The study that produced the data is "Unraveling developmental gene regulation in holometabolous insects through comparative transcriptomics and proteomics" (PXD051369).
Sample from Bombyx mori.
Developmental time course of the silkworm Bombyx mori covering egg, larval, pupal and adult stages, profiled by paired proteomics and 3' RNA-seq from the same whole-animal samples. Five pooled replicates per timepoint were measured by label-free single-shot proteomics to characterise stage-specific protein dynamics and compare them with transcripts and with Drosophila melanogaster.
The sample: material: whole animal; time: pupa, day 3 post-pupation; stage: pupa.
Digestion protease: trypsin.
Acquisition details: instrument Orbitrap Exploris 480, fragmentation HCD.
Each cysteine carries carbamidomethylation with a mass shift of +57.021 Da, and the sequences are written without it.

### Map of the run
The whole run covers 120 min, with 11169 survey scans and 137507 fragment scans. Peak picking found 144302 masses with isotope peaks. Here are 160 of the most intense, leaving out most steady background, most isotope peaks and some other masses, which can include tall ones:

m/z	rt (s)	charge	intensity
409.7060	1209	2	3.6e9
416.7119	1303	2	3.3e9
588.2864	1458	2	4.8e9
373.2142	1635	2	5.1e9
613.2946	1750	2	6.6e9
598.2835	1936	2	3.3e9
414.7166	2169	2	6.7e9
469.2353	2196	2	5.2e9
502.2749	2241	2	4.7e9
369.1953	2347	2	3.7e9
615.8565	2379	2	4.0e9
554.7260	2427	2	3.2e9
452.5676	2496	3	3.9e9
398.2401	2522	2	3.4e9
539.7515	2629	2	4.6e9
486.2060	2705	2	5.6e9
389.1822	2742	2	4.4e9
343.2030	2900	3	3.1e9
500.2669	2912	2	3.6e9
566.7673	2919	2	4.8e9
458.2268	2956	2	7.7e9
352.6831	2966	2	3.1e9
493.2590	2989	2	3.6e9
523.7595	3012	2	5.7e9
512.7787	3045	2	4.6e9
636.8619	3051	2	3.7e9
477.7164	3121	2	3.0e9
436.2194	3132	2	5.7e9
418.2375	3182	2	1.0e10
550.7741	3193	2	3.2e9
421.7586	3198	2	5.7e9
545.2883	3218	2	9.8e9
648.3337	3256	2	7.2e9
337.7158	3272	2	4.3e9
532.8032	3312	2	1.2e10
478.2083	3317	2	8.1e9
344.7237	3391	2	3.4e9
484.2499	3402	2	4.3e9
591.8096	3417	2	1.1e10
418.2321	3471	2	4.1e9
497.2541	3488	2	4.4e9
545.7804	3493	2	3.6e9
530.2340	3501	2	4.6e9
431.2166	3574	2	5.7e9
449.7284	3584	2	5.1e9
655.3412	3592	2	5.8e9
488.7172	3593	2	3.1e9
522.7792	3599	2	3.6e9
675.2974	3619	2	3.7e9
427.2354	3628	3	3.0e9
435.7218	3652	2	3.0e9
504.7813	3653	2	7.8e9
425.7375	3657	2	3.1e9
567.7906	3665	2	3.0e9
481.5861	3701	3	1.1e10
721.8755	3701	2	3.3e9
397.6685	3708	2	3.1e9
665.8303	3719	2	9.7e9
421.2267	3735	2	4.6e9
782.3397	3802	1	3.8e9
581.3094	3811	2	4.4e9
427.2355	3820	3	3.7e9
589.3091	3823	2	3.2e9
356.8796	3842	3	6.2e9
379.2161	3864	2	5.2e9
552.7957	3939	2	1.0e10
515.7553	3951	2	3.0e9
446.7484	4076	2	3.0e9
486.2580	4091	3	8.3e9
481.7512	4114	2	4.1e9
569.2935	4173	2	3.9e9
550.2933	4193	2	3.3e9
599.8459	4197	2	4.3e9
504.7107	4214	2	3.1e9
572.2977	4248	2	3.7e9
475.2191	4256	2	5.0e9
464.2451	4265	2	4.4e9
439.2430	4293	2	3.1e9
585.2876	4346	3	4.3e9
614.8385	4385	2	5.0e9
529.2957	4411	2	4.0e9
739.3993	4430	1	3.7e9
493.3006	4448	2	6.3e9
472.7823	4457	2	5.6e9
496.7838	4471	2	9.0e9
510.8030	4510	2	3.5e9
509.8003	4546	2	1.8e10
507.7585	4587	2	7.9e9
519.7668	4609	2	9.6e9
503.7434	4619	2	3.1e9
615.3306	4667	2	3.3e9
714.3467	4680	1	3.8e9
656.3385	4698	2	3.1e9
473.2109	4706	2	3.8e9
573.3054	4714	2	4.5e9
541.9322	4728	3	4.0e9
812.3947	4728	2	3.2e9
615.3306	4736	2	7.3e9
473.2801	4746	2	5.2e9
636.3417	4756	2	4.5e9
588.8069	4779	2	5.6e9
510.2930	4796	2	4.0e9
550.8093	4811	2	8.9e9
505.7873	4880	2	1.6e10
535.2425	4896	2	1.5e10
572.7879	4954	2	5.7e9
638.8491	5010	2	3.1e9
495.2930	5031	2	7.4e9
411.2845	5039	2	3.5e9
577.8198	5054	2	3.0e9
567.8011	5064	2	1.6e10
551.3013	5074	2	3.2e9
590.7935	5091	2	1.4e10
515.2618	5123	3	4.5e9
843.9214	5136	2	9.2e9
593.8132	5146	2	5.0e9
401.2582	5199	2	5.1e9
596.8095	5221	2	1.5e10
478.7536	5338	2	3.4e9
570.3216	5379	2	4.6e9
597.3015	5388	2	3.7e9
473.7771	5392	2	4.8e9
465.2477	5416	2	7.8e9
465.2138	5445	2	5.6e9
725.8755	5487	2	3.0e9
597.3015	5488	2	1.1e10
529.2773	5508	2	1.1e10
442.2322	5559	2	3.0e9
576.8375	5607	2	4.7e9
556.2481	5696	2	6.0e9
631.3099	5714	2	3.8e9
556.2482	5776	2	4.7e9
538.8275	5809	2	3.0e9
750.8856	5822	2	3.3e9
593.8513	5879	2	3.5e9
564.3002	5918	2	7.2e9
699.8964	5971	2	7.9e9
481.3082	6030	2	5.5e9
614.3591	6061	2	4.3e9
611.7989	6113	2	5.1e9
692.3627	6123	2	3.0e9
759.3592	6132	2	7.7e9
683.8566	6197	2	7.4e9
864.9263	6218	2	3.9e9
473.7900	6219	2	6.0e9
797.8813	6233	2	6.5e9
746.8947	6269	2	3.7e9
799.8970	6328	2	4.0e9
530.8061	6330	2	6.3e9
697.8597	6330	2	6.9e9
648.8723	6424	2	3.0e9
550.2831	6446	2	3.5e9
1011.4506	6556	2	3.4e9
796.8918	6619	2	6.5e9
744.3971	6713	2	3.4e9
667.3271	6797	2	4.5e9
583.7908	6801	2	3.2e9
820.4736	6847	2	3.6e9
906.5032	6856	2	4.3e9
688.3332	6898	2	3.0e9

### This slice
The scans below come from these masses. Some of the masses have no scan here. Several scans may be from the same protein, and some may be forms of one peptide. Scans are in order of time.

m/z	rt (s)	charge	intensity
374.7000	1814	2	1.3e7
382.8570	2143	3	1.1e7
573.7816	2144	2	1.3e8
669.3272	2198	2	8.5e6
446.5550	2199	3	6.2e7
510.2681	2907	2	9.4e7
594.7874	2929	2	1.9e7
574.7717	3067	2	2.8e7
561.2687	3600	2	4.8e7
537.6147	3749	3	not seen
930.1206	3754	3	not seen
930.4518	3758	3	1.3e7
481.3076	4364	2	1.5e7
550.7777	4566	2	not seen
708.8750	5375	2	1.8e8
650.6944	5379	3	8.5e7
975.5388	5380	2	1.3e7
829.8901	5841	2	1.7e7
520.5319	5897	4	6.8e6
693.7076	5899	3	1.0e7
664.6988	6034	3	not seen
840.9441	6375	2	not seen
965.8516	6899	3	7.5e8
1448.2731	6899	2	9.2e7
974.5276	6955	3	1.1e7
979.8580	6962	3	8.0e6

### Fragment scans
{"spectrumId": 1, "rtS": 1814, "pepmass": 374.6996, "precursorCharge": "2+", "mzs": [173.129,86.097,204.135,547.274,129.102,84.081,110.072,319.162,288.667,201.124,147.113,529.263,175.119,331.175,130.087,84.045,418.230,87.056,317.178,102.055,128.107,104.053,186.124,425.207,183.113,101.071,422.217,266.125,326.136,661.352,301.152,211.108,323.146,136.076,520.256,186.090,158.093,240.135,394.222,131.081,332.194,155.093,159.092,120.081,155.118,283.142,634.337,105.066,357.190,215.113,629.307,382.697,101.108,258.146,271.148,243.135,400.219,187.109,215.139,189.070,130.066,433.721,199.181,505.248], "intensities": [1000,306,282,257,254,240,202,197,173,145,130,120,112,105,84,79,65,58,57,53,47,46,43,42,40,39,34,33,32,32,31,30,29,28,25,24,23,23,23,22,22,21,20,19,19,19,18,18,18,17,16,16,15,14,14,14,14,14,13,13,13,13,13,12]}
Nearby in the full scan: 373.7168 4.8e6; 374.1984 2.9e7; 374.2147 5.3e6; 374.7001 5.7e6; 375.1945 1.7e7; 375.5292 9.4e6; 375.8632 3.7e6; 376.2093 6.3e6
Best match: SIEVDGK selected as M+1
Reliability: near certain
Protein: Ras-related GTP-binding protein Rab11 (Q19KB8)
What each peak is:
173.129	a2
86.097	immonium L/I
204.135	y2
547.274	y5
129.102	y1-H2O
84.081	immonium K-NH3
319.162	y3
201.124	b2
147.113	y1
529.263	y5-H2O
130.087	y1-NH3
84.045	immonium E-H2O
418.230	y4
102.055	immonium E
186.124	y2-H2O
183.113	b2-H2O
301.152	y3-H2O
101.108	immonium K
243.135	internal IE
400.219	y4-H2O
187.109	y2-NH3
215.139	internal IE-CO

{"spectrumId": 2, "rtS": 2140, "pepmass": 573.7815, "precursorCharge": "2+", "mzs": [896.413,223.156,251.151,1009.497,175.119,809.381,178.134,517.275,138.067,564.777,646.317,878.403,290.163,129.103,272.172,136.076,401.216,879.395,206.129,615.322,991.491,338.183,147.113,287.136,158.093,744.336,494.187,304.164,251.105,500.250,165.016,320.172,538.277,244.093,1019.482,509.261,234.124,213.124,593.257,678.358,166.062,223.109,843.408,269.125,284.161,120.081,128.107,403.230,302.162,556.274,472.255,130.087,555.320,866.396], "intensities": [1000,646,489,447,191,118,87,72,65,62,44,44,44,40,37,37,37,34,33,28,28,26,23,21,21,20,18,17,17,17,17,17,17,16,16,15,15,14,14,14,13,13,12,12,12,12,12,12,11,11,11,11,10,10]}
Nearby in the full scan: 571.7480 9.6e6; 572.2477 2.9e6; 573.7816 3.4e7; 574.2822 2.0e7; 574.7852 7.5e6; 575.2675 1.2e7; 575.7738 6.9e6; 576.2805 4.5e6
Best match: HLSYENVER
Reliability: near certain
Protein: Ras-related GTP-binding protein Rab11 (Q19KB8)
What each peak is:
896.413	y7
223.156	a2
251.151	b2
1009.497	y8
175.119	y1
809.381	y6
517.275	y4
564.777	parent-H2O²⁺
646.317	y5
878.403	y7-H2O
136.076	immonium Y
879.395	y7-NH3
991.491	y8-H2O
338.183	b3
287.136	y2-NH3
158.093	y1-NH3
744.336	b6
494.187	internal SYEN
304.164	y2
251.105	internal SY
500.250	y4-NH3
320.172	b3-H2O
244.093	internal EN
223.109	internal SY-CO
843.408	b7
403.230	y3

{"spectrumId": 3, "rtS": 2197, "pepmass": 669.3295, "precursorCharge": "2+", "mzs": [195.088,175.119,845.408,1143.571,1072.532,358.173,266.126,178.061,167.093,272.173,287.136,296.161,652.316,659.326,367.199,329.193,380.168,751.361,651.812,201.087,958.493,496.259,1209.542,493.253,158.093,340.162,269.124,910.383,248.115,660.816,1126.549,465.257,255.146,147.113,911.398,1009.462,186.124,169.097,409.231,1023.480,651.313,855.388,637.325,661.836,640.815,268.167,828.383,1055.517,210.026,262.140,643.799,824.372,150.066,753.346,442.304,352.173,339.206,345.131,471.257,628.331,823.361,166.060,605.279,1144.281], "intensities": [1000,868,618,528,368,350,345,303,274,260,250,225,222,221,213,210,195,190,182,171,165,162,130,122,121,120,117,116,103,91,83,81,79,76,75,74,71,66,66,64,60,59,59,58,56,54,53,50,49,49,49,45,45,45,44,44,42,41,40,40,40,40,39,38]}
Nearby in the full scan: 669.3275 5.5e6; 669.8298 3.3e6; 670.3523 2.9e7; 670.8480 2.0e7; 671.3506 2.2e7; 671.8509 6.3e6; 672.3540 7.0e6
Best match: GHANIWYSHPR
Reliability: near certain
Protein: Small ribosomal subunit protein uS14 (RpS29, Q5UAL3)
What each peak is:
195.088	b2
175.119	y1
845.408	y6
1143.571	y9
1072.532	y8
266.126	b3
167.093	a2
272.173	y2
659.326	y5
380.168	b4
958.493	y7
496.259	y4
493.253	b5
158.093	y1-NH3
248.115	b3-H2O
660.816	parent-NH3²⁺
1126.549	y9-NH3
465.257	a5
255.146	y2-NH3
409.231	y3
640.815	y10²⁺
828.383	y6-NH3
1055.517	y8-NH3
352.173	a4

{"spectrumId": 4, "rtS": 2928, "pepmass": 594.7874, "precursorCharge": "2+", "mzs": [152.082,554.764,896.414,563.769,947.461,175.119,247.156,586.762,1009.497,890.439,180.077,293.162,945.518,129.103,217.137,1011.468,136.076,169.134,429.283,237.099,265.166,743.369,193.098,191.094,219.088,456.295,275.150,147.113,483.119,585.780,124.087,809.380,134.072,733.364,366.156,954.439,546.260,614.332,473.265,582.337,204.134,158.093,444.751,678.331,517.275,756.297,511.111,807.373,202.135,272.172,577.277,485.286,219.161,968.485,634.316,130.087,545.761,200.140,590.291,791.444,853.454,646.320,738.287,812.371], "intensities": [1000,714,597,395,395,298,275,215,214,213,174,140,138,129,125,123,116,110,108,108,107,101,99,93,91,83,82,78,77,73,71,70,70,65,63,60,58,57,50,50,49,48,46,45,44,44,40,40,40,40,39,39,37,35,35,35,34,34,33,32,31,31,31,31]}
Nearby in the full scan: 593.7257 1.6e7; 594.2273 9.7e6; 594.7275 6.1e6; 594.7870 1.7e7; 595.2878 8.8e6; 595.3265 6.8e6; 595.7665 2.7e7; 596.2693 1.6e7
Against scan 2, the neutral mass is about 42.01 Da heavier. The peaks in common include scan 2's y1, y4, y5, y6, y7 and y8. Moved by the same mass: that scan's b2 to 293.162.
Best match: [Acetyl]-HLSYENVER
Reliability: likely
Protein: Ras-related GTP-binding protein Rab11 (Q19KB8), if the peptide is right
What each peak is:
152.082	a1
896.414	y7
175.119	y1
1009.497	y8
180.077	b1
293.162	b2
136.076	immonium Y
265.166	a2
275.150	b2-H2O
585.780	parent-H2O²⁺
809.380	y6
158.093	y1-NH3
517.275	y4
646.320	y5

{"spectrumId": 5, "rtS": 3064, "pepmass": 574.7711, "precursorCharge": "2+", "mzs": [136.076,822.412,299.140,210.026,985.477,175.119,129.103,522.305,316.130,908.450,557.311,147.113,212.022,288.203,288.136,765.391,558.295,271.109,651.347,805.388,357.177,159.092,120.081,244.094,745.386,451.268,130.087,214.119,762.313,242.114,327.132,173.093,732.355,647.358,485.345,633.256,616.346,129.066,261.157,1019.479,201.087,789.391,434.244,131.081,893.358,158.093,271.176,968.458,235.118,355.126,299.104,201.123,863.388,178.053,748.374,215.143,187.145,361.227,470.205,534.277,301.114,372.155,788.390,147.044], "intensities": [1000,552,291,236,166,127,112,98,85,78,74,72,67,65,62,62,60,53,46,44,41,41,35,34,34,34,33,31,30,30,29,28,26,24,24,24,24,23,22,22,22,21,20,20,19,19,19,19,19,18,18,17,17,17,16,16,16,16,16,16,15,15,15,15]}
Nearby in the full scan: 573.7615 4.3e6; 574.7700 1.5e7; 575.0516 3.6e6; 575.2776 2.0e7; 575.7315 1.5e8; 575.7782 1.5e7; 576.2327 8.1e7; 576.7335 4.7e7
Best match: YYGNEAYLR
Reliability: near certain
Protein: Arrestin C-terminal-like domain-containing protein (A0A8R2ALU9)
What each peak is:
136.076	immonium Y
822.412	y7
299.140	a2
985.477	y8
175.119	y1
522.305	y4
288.203	y2
765.391	y6
651.347	y5
805.388	y7-NH3
244.094	internal NE
451.268	y3
327.132	b2
173.093	internal EA-CO
201.087	internal EA
434.244	y3-NH3
158.093	y1-NH3
271.176	y2-NH3
968.458	y8-NH3
301.114	internal GNE
372.155	internal GNEA

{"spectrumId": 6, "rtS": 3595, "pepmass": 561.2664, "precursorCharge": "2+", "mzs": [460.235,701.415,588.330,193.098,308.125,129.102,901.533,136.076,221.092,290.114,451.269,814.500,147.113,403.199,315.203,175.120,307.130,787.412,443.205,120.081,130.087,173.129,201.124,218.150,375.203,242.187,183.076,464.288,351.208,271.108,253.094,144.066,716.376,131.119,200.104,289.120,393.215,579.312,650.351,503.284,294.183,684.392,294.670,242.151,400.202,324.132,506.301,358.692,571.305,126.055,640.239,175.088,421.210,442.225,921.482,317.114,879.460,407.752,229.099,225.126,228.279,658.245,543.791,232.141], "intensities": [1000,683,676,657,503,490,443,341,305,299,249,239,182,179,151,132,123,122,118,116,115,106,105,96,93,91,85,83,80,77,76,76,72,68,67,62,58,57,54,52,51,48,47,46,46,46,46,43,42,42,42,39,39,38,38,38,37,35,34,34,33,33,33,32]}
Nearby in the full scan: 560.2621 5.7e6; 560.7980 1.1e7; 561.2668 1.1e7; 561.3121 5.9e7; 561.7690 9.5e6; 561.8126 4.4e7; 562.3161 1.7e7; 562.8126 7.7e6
Best match: [Acetyl]-EYAHDIGFK
Reliability: toss-up
Protein: Small ribosomal subunit protein uS14 (RpS29, Q5UAL3), if the peptide is right
What each peak is:
129.102	y1-H2O
136.076	immonium Y
147.113	y1
307.130	a2
787.412	y7
120.081	immonium F
130.087	y1-NH3
464.288	y4
351.208	y3
144.066	a1
716.376	y6
579.312	y5
294.183	y2
358.692	y6²⁺
640.239	b5-H2O
317.114	b2-H2O
658.245	b5

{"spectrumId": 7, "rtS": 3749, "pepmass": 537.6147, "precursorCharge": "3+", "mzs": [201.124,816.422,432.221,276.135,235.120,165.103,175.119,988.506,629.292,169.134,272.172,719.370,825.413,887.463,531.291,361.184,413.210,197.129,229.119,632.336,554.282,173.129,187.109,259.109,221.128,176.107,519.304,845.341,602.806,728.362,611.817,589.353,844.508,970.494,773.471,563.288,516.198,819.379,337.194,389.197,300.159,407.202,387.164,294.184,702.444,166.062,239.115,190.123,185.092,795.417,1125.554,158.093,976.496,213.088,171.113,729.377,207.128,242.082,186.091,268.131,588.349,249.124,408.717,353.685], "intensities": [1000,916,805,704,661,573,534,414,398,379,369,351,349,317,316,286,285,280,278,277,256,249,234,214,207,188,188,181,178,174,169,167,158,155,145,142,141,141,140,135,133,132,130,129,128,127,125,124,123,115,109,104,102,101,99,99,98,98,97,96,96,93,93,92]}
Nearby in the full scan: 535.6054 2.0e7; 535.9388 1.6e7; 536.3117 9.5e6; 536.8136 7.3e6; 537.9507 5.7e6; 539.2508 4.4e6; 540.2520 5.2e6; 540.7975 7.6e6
Best match: FQIPHTAPSTVAGER
Reliability: near certain
Protein: Arrestin C-terminal-like domain-containing protein (A0A8R2ALU9)
What each peak is:
201.124	internal TV
816.422	y8
432.221	y4
276.135	b2
235.120	internal PH
175.119	y1
988.506	y10
719.370	y7
887.463	y9
531.291	y5
361.184	y3
632.336	y6
554.282	y11-H2O²⁺
173.129	internal TV-CO
259.109	b2-NH3
602.806	y12-H2O²⁺
611.817	y12²⁺
970.494	y10-H2O
563.288	y11²⁺
407.202	internal PHTA
239.115	internal HT
185.092	internal PS
795.417	b7
158.093	y1-NH3
171.113	internal VA
408.717	y8²⁺
353.685	b6-H2O²⁺

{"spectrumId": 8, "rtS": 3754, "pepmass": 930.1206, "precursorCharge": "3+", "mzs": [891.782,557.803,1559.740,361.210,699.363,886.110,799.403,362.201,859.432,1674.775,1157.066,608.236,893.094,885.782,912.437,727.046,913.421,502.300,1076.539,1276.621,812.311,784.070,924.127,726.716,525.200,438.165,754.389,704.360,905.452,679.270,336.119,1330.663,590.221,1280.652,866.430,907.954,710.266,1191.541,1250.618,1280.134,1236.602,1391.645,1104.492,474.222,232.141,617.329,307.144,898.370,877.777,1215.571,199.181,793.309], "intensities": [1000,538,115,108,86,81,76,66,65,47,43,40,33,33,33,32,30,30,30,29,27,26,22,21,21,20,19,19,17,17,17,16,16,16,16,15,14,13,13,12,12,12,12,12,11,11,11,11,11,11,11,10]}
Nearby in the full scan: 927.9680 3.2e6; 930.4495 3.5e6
Best match: DPPEGDVIRPDAEPADVRPSQADSVR
Reliability: very likely
Protein: Ras-related GTP-binding protein Rab11 (Q19KB8)
What each peak is:
891.782	y25³⁺
557.803	y10²⁺
1559.740	b15
699.363	y13²⁺
799.403	y15²⁺
859.432	y8
1674.775	b16
1157.066	b22²⁺
1076.539	b10
924.127	parent-H2O³⁺
905.452	y17²⁺
1280.134	y24-NH3²⁺
1391.645	b13

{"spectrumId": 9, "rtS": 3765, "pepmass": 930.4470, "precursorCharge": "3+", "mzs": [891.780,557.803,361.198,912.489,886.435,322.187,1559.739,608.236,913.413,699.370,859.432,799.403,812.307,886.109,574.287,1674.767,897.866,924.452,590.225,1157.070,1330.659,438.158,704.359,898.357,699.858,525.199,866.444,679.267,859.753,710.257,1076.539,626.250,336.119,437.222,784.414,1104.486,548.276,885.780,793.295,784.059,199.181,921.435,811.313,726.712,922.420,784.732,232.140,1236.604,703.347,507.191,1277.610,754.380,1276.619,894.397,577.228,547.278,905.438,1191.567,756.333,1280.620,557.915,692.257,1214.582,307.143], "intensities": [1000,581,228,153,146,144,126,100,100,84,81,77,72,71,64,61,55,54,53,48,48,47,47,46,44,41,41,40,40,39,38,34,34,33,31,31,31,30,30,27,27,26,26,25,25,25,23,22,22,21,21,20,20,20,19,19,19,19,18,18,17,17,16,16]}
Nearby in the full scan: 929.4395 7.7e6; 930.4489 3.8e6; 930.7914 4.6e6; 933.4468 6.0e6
Best match: DPPEGDVIRPDAEPADVRPSQADSVR selected as M+1
Reliability: very likely
Protein: Ras-related GTP-binding protein Rab11 (Q19KB8)
What each peak is:
891.780	y25³⁺
557.803	y10²⁺
1559.739	b15
699.370	y13²⁺
859.432	y8
799.403	y15²⁺
1674.767	b16
924.452	parent-NH3³⁺
1157.070	b22²⁺
1076.539	b10
905.438	y17²⁺
1191.567	b11
1214.582	b23²⁺

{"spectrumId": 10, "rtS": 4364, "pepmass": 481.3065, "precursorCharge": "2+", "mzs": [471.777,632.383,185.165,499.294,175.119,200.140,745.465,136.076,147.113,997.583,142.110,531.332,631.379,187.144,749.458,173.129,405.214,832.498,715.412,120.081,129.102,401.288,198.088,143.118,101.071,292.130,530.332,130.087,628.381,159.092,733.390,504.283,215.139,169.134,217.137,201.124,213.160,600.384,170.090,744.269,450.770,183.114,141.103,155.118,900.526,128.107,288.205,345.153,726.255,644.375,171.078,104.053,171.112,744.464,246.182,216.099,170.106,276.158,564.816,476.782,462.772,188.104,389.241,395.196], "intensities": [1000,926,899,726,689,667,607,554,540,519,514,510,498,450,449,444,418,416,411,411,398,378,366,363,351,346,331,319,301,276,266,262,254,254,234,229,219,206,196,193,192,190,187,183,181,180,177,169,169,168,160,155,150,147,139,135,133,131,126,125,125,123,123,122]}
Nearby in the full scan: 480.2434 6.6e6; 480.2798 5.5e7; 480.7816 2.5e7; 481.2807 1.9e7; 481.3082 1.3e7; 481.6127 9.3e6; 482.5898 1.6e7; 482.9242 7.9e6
Best match: IVYQLVVK
Reliability: near certain
Protein: Arrestin C-terminal-like domain-containing protein (A0A8R2ALU9)
What each peak is:
185.165	a2
136.076	immonium Y
147.113	y1
749.458	y6
129.102	y1-H2O
101.071	immonium Q
130.087	y1-NH3
504.283	b4
213.160	b2
246.182	y2
Looks chimeric with: QSLTELIR (2+), giving y1 175.119, b2 216.099, y2 288.205, y3 401.288, y4 530.332, y5 631.379, y6 744.464

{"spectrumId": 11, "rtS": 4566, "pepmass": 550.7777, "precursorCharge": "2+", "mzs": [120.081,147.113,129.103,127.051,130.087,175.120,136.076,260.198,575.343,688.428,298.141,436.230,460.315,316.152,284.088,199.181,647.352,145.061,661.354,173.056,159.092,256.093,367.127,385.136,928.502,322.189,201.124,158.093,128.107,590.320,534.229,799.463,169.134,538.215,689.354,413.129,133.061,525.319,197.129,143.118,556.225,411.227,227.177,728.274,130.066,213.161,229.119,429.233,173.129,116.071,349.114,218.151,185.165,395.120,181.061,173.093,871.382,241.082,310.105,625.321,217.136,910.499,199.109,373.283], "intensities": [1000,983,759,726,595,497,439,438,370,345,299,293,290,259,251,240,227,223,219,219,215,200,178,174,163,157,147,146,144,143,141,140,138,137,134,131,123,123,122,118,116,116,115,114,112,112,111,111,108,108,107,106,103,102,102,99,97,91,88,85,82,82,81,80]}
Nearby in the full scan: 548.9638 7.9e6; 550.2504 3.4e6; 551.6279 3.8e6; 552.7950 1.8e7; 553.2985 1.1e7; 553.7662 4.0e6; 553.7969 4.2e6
Best match: GDE[Dehydrated]ELDSLIK
Reliability: toss-up
Not ruled out: GDEE[Dehydrated]LDSLIK (toss-up)
The site of the modification is ambiguous.
Protein: Histone H2A (h2a.z, Q1HPV7)
What each peak is, taking the likeliest candidate:
147.113	y1
129.103	y1-H2O
130.087	y1-NH3
260.198	y2
575.343	y5
688.428	y6
298.141	internal LDS-H2O
460.315	y4
316.152	internal LDS
284.088	b3
145.061	a2
173.056	b2
256.093	a3
385.136	a4
928.502	y8
799.463	y7-H2O
413.129	b4
728.274	b7
429.233	internal LDSL
395.120	b4-H2O
910.499	y8-H2O
373.283	y3

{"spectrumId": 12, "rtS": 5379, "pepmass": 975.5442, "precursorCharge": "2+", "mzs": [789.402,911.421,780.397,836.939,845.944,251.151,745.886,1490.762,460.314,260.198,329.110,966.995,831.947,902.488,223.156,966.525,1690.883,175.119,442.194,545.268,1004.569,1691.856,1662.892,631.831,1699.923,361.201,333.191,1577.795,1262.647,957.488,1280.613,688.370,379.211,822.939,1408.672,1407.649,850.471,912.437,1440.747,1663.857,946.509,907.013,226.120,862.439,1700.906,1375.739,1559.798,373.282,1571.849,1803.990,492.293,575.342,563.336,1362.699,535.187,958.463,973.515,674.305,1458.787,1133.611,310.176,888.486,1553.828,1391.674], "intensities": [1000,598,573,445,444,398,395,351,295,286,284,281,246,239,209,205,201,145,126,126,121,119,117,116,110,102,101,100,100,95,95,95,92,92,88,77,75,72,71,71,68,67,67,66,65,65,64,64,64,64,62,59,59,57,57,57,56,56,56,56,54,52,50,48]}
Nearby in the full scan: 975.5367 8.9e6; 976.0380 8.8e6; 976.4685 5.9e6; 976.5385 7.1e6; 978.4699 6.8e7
Best match: HLQLAIRGDEELDSLIK
Reliability: very likely
Protein: Histone H2A (h2a.z, Q1HPV7)
What each peak is:
789.402	b14²⁺
780.397	b14-H2O²⁺
836.939	b15-H2O²⁺
845.944	b15²⁺
251.151	b2
745.886	b13²⁺
1490.762	b13
460.314	y4
260.198	y2
902.488	b16²⁺
223.156	a2
966.525	parent-H2O²⁺
1690.883	b15
1004.569	b9
1662.892	a15
631.831	b11²⁺
1699.923	y15
361.201	b3-H2O
1577.795	b14
1262.647	b11
688.370	b12²⁺
379.211	b3
850.471	y15²⁺
946.509	y8
907.013	y16²⁺
1375.739	b12
1559.798	b14-H2O
373.282	y3
492.293	b4
575.342	y5
563.336	b5
1458.787	y13
1133.611	b10

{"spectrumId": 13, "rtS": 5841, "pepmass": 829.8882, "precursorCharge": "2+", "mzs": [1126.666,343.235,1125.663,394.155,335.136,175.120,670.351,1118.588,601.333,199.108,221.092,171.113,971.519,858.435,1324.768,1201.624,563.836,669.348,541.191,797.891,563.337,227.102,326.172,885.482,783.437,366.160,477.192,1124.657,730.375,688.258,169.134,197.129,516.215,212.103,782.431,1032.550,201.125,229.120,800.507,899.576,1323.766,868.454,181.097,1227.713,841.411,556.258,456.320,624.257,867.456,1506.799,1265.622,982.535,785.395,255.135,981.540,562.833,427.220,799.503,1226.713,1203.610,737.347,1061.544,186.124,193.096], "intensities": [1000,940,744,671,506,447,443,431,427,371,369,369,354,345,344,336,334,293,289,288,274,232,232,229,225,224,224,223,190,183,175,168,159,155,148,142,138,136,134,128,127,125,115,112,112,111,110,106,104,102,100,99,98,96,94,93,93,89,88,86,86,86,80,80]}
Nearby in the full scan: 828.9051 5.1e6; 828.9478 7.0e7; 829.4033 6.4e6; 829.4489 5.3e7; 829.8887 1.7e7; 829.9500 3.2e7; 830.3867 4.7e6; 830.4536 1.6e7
Best match: no reliable match

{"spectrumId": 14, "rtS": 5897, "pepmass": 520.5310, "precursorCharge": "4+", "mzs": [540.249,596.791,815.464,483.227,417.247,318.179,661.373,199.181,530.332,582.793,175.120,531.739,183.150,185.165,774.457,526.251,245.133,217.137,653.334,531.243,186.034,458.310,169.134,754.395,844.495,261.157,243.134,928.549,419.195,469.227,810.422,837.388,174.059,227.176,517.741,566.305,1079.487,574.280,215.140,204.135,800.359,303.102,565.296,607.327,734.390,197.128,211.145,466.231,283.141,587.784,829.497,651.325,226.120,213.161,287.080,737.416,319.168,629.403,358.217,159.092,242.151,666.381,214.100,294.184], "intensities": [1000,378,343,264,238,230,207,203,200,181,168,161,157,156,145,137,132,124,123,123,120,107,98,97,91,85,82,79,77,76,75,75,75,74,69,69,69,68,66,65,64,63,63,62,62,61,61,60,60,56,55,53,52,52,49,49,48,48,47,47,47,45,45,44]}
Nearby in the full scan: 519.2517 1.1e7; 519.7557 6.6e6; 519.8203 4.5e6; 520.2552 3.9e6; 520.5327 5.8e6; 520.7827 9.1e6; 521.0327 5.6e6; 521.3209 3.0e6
Best match: ELRDHADQNILIMLVGNK
Reliability: near certain
Protein: Ras-related GTP-binding protein Rab11 (Q19KB8)
What each peak is:
540.249	b9²⁺
596.791	b10²⁺
483.227	b8²⁺
417.247	y4
318.179	y3
661.373	y6
199.181	internal IL-CO
530.332	y5
531.739	b9-NH3²⁺
185.165	internal LV-CO
774.457	y7
245.133	internal IM
217.137	internal IM-CO
653.334	b11²⁺
531.243	b9-H2O²⁺
261.157	y2
243.134	b2
419.195	b7²⁺
837.388	b7
227.176	internal IL
1079.487	b9
215.140	a2
587.784	b10-H2O²⁺
651.325	b5
213.161	internal LV
358.217	internal LIM

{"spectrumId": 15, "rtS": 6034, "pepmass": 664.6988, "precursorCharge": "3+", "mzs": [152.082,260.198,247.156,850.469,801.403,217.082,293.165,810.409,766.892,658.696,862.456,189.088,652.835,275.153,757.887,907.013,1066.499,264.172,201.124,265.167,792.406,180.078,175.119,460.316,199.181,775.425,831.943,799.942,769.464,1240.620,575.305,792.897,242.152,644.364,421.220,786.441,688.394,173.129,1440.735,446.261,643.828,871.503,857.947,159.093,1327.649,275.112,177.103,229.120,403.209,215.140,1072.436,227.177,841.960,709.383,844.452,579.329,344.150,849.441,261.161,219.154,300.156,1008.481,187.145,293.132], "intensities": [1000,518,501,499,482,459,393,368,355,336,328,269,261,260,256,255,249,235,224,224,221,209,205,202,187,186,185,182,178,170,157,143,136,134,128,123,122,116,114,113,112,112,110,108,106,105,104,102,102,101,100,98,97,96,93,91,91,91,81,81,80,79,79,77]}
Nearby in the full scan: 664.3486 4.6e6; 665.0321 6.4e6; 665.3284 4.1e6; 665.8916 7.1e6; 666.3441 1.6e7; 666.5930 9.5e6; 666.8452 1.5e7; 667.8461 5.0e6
Against scan 12, the neutral mass is about 42.00 Da heavier. Shared peaks include scan 12's y2, y4, y15²⁺ and y16²⁺. Moved by the same mass, divided by the ion's charge: that scan's b3 to 421.220, b11²⁺ to 652.835, b12²⁺ to 709.383, b13²⁺ to 766.892, b14²⁺ to 810.409.
Best match: [Acetyl]-HLQLAIRGDEELDSLIK
Reliability: likely
Protein: Histone H2A (h2a.z, Q1HPV7), if the peptide is right
What each peak is:
152.082	a1
260.198	y2
850.469	y15²⁺
801.403	b14-H2O²⁺
293.165	b2
810.409	b14²⁺
766.892	b13²⁺
658.696	parent-H2O³⁺
652.835	b11²⁺
275.153	b2-H2O
757.887	b13-H2O²⁺
907.013	y16²⁺
201.124	internal SL
265.167	a2
180.078	b1
460.316	y4
199.181	internal LI-CO
242.152	internal LQ
421.220	b3
786.441	y14²⁺
173.129	internal SL-CO
643.828	b11-H2O²⁺
857.947	b15-H2O²⁺
229.120	internal LD
403.209	b3-H2O
227.177	internal LI
841.960	y15-NH3²⁺
709.383	b12²⁺
187.145	y3²⁺

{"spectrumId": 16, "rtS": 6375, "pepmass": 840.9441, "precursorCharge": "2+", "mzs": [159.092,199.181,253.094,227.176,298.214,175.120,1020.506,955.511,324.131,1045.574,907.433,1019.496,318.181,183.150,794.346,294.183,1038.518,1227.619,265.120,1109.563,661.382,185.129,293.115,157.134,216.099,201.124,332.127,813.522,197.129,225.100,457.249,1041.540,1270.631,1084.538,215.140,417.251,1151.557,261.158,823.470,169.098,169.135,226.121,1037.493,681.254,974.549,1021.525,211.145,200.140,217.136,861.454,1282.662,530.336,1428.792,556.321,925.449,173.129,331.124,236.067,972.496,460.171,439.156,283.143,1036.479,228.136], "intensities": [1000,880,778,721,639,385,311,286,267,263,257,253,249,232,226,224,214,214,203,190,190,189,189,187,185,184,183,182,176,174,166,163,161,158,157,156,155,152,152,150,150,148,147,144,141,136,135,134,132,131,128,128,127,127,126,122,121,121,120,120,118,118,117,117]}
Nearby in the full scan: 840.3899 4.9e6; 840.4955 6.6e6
Against scan 14, this peptide measures about 398.22 Da lighter. Recurring here: scan 14's y2, y3, y4, y5 and y6. Moved by the same mass: scan 14's b7 to 439.156 (b4 here), b9 to 681.254 (b6 here).
Best match: DHADQNILIMLVGNK
Reliability: near certain
Protein: Ras-related GTP-binding protein Rab11 (Q19KB8)
What each peak is:
253.094	b2
1020.506	b9
324.131	b3
907.433	b8
318.181	y3
794.346	b7
661.382	y6
225.100	a2
417.251	y4
1151.557	b10
261.158	y2
681.254	b6
530.336	y5
1428.792	y13
439.156	b4

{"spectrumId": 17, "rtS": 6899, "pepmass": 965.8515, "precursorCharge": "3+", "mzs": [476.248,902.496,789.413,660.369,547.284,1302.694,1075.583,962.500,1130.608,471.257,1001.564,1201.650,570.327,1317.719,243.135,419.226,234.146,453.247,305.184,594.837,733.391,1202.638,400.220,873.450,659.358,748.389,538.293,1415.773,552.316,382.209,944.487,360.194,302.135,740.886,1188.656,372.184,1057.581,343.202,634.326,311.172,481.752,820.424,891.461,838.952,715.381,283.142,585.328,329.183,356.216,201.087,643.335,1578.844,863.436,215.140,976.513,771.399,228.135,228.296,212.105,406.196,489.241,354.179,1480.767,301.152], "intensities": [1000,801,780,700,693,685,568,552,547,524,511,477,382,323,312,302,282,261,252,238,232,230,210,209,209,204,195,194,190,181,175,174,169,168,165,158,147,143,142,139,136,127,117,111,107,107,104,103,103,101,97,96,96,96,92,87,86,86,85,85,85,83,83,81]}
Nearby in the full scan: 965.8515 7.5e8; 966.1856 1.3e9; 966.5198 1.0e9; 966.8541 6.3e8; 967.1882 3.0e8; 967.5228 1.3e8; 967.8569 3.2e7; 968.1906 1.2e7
Best match: VGATAAVYSAAILEYLTAEVLELAGNASK
Reliability: near certain
Protein: Histone H2A (h2a.z, Q1HPV7)
What each peak is:
476.248	y5
902.496	y9
789.413	y8
660.369	y7
547.284	y6
1302.694	y13
1075.583	b12
962.500	b11
1130.608	y11
471.257	b6
1001.564	y10
1201.650	y12
570.327	b7
1317.719	b14
243.135	internal LE
419.226	y4
234.146	y2
453.247	b6-H2O
305.184	y3
733.391	b8
400.220	b5
873.450	b10-H2O
1415.773	y14
552.316	b7-H2O
382.209	b5-H2O
944.487	b11-H2O
302.135	internal TAE
1188.656	b13
1057.581	b12-H2O
311.172	b4-H2O
820.424	b9
891.461	b10
715.381	b8-H2O
329.183	b4
356.216	internal ILE
201.087	internal AE
1578.844	y15
215.140	internal LT
771.399	y8-H2O
228.135	b3
406.196	internal LEY
1480.767	b15
301.152	internal GATA

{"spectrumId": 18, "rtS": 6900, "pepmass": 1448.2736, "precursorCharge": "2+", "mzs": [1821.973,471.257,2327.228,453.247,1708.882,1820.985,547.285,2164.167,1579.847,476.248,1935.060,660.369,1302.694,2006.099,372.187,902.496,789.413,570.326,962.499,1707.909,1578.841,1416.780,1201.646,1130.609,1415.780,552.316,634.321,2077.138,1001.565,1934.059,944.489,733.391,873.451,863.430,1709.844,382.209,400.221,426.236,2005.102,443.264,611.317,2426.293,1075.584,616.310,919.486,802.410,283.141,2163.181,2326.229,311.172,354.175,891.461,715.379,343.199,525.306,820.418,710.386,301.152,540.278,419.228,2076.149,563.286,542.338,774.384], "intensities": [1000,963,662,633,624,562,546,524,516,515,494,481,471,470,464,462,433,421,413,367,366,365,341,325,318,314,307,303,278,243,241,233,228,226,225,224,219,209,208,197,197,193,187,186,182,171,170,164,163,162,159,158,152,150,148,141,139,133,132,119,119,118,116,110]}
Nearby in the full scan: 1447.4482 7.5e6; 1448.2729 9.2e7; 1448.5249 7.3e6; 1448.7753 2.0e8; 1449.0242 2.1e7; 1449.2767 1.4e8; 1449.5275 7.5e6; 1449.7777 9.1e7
The same neutral mass as scan 17, at another charge and at about the same time. The peaks in common include that scan's y8, y9, y10, y11, y12, y13, y14 and y15.
Best match: VGATAAVYSAAILEYLTAEVLELAGNASK
Reliability: near certain
Protein: Histone H2A (h2a.z, Q1HPV7)
What each peak is:
471.257	b6
453.247	b6-H2O
1820.985	y17
547.285	y6
1579.847	y15 13C
476.248	y5
1935.060	y18 13C
660.369	y7
1302.694	y13
2006.099	y19 13C
902.496	y9
789.413	y8
570.326	b7
962.499	b11
1578.841	y15
1416.780	y14 13C
1201.646	y12
1130.609	y11
1415.780	y14
552.316	b7-H2O
1001.565	y10
1934.059	y18
944.489	b11-H2O
733.391	b8
873.451	b10-H2O
382.209	b5-H2O
400.221	b5
2005.102	y19
443.264	a6
1075.584	b12
802.410	b9-H2O
2163.181	y21
2326.229	y22
311.172	b4-H2O
891.461	b10
715.379	b8-H2O
343.199	internal TAAV
820.418	b9
301.152	internal GATA
419.228	y4
2076.149	y20

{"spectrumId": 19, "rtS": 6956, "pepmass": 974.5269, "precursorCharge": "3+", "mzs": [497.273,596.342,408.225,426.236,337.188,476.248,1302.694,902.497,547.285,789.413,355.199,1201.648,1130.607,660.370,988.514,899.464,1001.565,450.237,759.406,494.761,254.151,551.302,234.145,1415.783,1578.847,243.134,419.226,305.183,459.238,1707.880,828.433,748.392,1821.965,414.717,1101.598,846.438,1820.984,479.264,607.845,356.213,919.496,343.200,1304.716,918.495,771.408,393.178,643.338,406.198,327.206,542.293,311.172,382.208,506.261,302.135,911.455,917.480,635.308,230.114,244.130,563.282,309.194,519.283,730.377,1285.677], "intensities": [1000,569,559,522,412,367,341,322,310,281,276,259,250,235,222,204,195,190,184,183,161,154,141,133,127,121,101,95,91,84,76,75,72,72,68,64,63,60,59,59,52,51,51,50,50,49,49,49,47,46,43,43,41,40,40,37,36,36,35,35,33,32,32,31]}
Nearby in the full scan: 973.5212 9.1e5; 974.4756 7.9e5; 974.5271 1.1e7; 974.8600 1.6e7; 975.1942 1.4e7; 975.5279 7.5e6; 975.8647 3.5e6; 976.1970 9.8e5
Compared with scan 17, the neutral mass is about 26.03 Da heavier. Shared peaks include scan 17's y8, y9, y10, y11, y12, y13, y14 and y15. Shifted by that mass: scan 17's b5 to 426.236, b6 to 497.273, b7 to 596.342, b8 to 759.406, b9 to 846.438.
Best match: [Delta:H(2)C(2)]-VGATAAVYSAAILEYLTAEVLELAGNASK
Reliability: very likely
Protein: Histone H2A (h2a.z, Q1HPV7)
What each peak is:
497.273	b6
596.342	b7
408.225	b5-H2O
426.236	b5
337.188	b4-H2O
476.248	y5
1302.694	y13
902.497	y9
547.285	y6
789.413	y8
355.199	b4
1201.648	y12
1130.607	y11
660.370	y7
988.514	b11
899.464	b10-H2O
1001.565	y10
759.406	b8
254.151	b3
234.145	y2
1415.783	y14
1578.847	y15
243.134	internal LE
419.226	y4
305.183	y3
1707.880	y16
828.433	b9-H2O
1101.598	b12
846.438	b9
1820.984	y17
479.264	b6-H2O
343.200	internal TAAV
771.408	y8-H2O
393.178	internal YSAA
643.338	y7-NH3
406.198	internal LEY
327.206	a4
302.135	internal TAE
917.480	b10
230.114	y5-NH3²⁺
244.130	internal ATA
519.283	internal ILEY
1285.677	y13-NH3

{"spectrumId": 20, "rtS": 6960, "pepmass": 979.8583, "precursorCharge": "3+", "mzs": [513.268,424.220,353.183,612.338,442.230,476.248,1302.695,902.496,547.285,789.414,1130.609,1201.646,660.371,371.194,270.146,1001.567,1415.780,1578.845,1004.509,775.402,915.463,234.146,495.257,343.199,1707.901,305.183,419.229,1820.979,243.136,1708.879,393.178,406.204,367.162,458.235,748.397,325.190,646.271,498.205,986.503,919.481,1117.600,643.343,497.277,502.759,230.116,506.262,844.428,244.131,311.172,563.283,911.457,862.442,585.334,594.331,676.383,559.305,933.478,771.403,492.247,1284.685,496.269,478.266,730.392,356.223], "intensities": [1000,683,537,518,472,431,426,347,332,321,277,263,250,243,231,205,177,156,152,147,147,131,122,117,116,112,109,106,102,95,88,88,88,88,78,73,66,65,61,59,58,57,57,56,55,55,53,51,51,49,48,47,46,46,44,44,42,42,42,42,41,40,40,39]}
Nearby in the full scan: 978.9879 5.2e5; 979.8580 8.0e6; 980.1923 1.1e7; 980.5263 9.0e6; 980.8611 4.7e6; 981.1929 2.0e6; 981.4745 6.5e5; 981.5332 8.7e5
Against scan 17, this peptide measures about 42.02 Da heavier. Recurring here: that scan's y8, y9, y10, y11, y12, y13, y14 and y15. Shifted by that mass: that scan's b4 to 371.194, b5 to 442.230, b6 to 513.268, b7 to 612.338, b8 to 775.402.
Best match: [Acetyl]-VGATAAVYSAAILEYLTAEVLELAGNASK
Reliability: very likely
Protein: Histone H2A (h2a.z, Q1HPV7)
What each peak is:
513.268	b6
424.220	b5-H2O
353.183	b4-H2O
612.338	b7
442.230	b5
476.248	y5
1302.695	y13
902.496	y9
547.285	y6
789.414	y8
1130.609	y11
1201.646	y12
660.371	y7
371.194	b4
270.146	b3
1001.567	y10
1415.780	y14
1578.845	y15
1004.509	b11
775.402	b8
915.463	b10-H2O
234.146	y2
495.257	b6-H2O
343.199	a4
1707.901	y16
305.183	y3
419.229	y4
1820.979	y17
243.136	internal LE
393.178	internal YSAA
458.235	y5-H2O
986.503	b11-H2O
1117.600	b12
643.343	y7-NH3
230.116	y5-NH3²⁺
844.428	b9-H2O
244.131	internal ATA
862.442	b9
594.331	b7-H2O
933.478	b10
771.403	y8-H2O
1284.685	y13-H2O

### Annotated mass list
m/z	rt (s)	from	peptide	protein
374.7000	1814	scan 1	SIEVDGK selected as M+1	Ras-related GTP-binding protein Rab11 (Q19KB8)
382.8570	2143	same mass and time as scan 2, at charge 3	HLSYENVER	Ras-related GTP-binding protein Rab11 (Q19KB8)
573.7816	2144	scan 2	HLSYENVER	Ras-related GTP-binding protein Rab11 (Q19KB8)
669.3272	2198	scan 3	GHANIWYSHPR	RpS29
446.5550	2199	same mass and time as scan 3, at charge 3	GHANIWYSHPR	RpS29
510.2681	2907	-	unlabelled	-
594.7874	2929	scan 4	[Acetyl]-HLSYENVER (uncertain)	Ras-related GTP-binding protein Rab11 (Q19KB8), if the peptide is right
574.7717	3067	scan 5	YYGNEAYLR	Arrestin C-terminal-like domain-containing protein (A0A8R2ALU9)
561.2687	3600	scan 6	[Acetyl]-EYAHDIGFK (uncertain)	RpS29, if the peptide is right
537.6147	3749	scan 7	FQIPHTAPSTVAGER	Arrestin C-terminal-like domain-containing protein (A0A8R2ALU9)
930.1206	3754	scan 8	DPPEGDVIRPDAEPADVRPSQADSVR	Ras-related GTP-binding protein Rab11 (Q19KB8)
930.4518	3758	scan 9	DPPEGDVIRPDAEPADVRPSQADSVR selected as M+1	Ras-related GTP-binding protein Rab11 (Q19KB8)
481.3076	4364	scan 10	IVYQLVVK	Arrestin C-terminal-like domain-containing protein (A0A8R2ALU9)
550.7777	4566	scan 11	GDE[Dehydrated]ELDSLIK (site uncertain)	h2a.z
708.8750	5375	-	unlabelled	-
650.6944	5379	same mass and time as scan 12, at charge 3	HLQLAIRGDEELDSLIK	h2a.z
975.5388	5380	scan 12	HLQLAIRGDEELDSLIK	h2a.z
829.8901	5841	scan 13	unlabelled	-
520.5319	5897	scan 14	ELRDHADQNILIMLVGNK	Ras-related GTP-binding protein Rab11 (Q19KB8)
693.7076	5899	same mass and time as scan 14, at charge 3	ELRDHADQNILIMLVGNK	Ras-related GTP-binding protein Rab11 (Q19KB8)
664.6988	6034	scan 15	[Acetyl]-HLQLAIRGDEELDSLIK (uncertain)	h2a.z, if the peptide is right
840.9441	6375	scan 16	DHADQNILIMLVGNK	Ras-related GTP-binding protein Rab11 (Q19KB8)
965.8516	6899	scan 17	VGATAAVYSAAILEYLTAEVLELAGNASK	h2a.z
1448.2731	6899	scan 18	VGATAAVYSAAILEYLTAEVLELAGNASK	h2a.z
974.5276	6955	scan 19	[Delta:H(2)C(2)]-VGATAAVYSAAILEYLTAEVLELAGNASK	h2a.z
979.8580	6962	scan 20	[Acetyl]-VGATAAVYSAAILEYLTAEVLELAGNASK	h2a.z

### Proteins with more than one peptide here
- Scans 1, 2, 8, 9, 14 and 16: 5 peptides of Ras-related GTP-binding protein Rab11 (Q19KB8). These scans cover residues 52-58, 96-104, 108-125 and 183-208 of its 213 residues. Scan 4 may belong here too.
- Scans 5, 7 and 10: 3 peptides of Arrestin C-terminal-like domain-containing protein (A0A8R2ALU9). These scans cover residues 73-81, 106-120 and 218-225 of its 470 residues.
- Scans 11, 12, 17, 18, 19 and 20: 3 peptides of Histone H2A (h2a.z, Q1HPV7). These scans cover residues 47-75 and 86-102 of its 129 residues. Scan 15 may belong here too.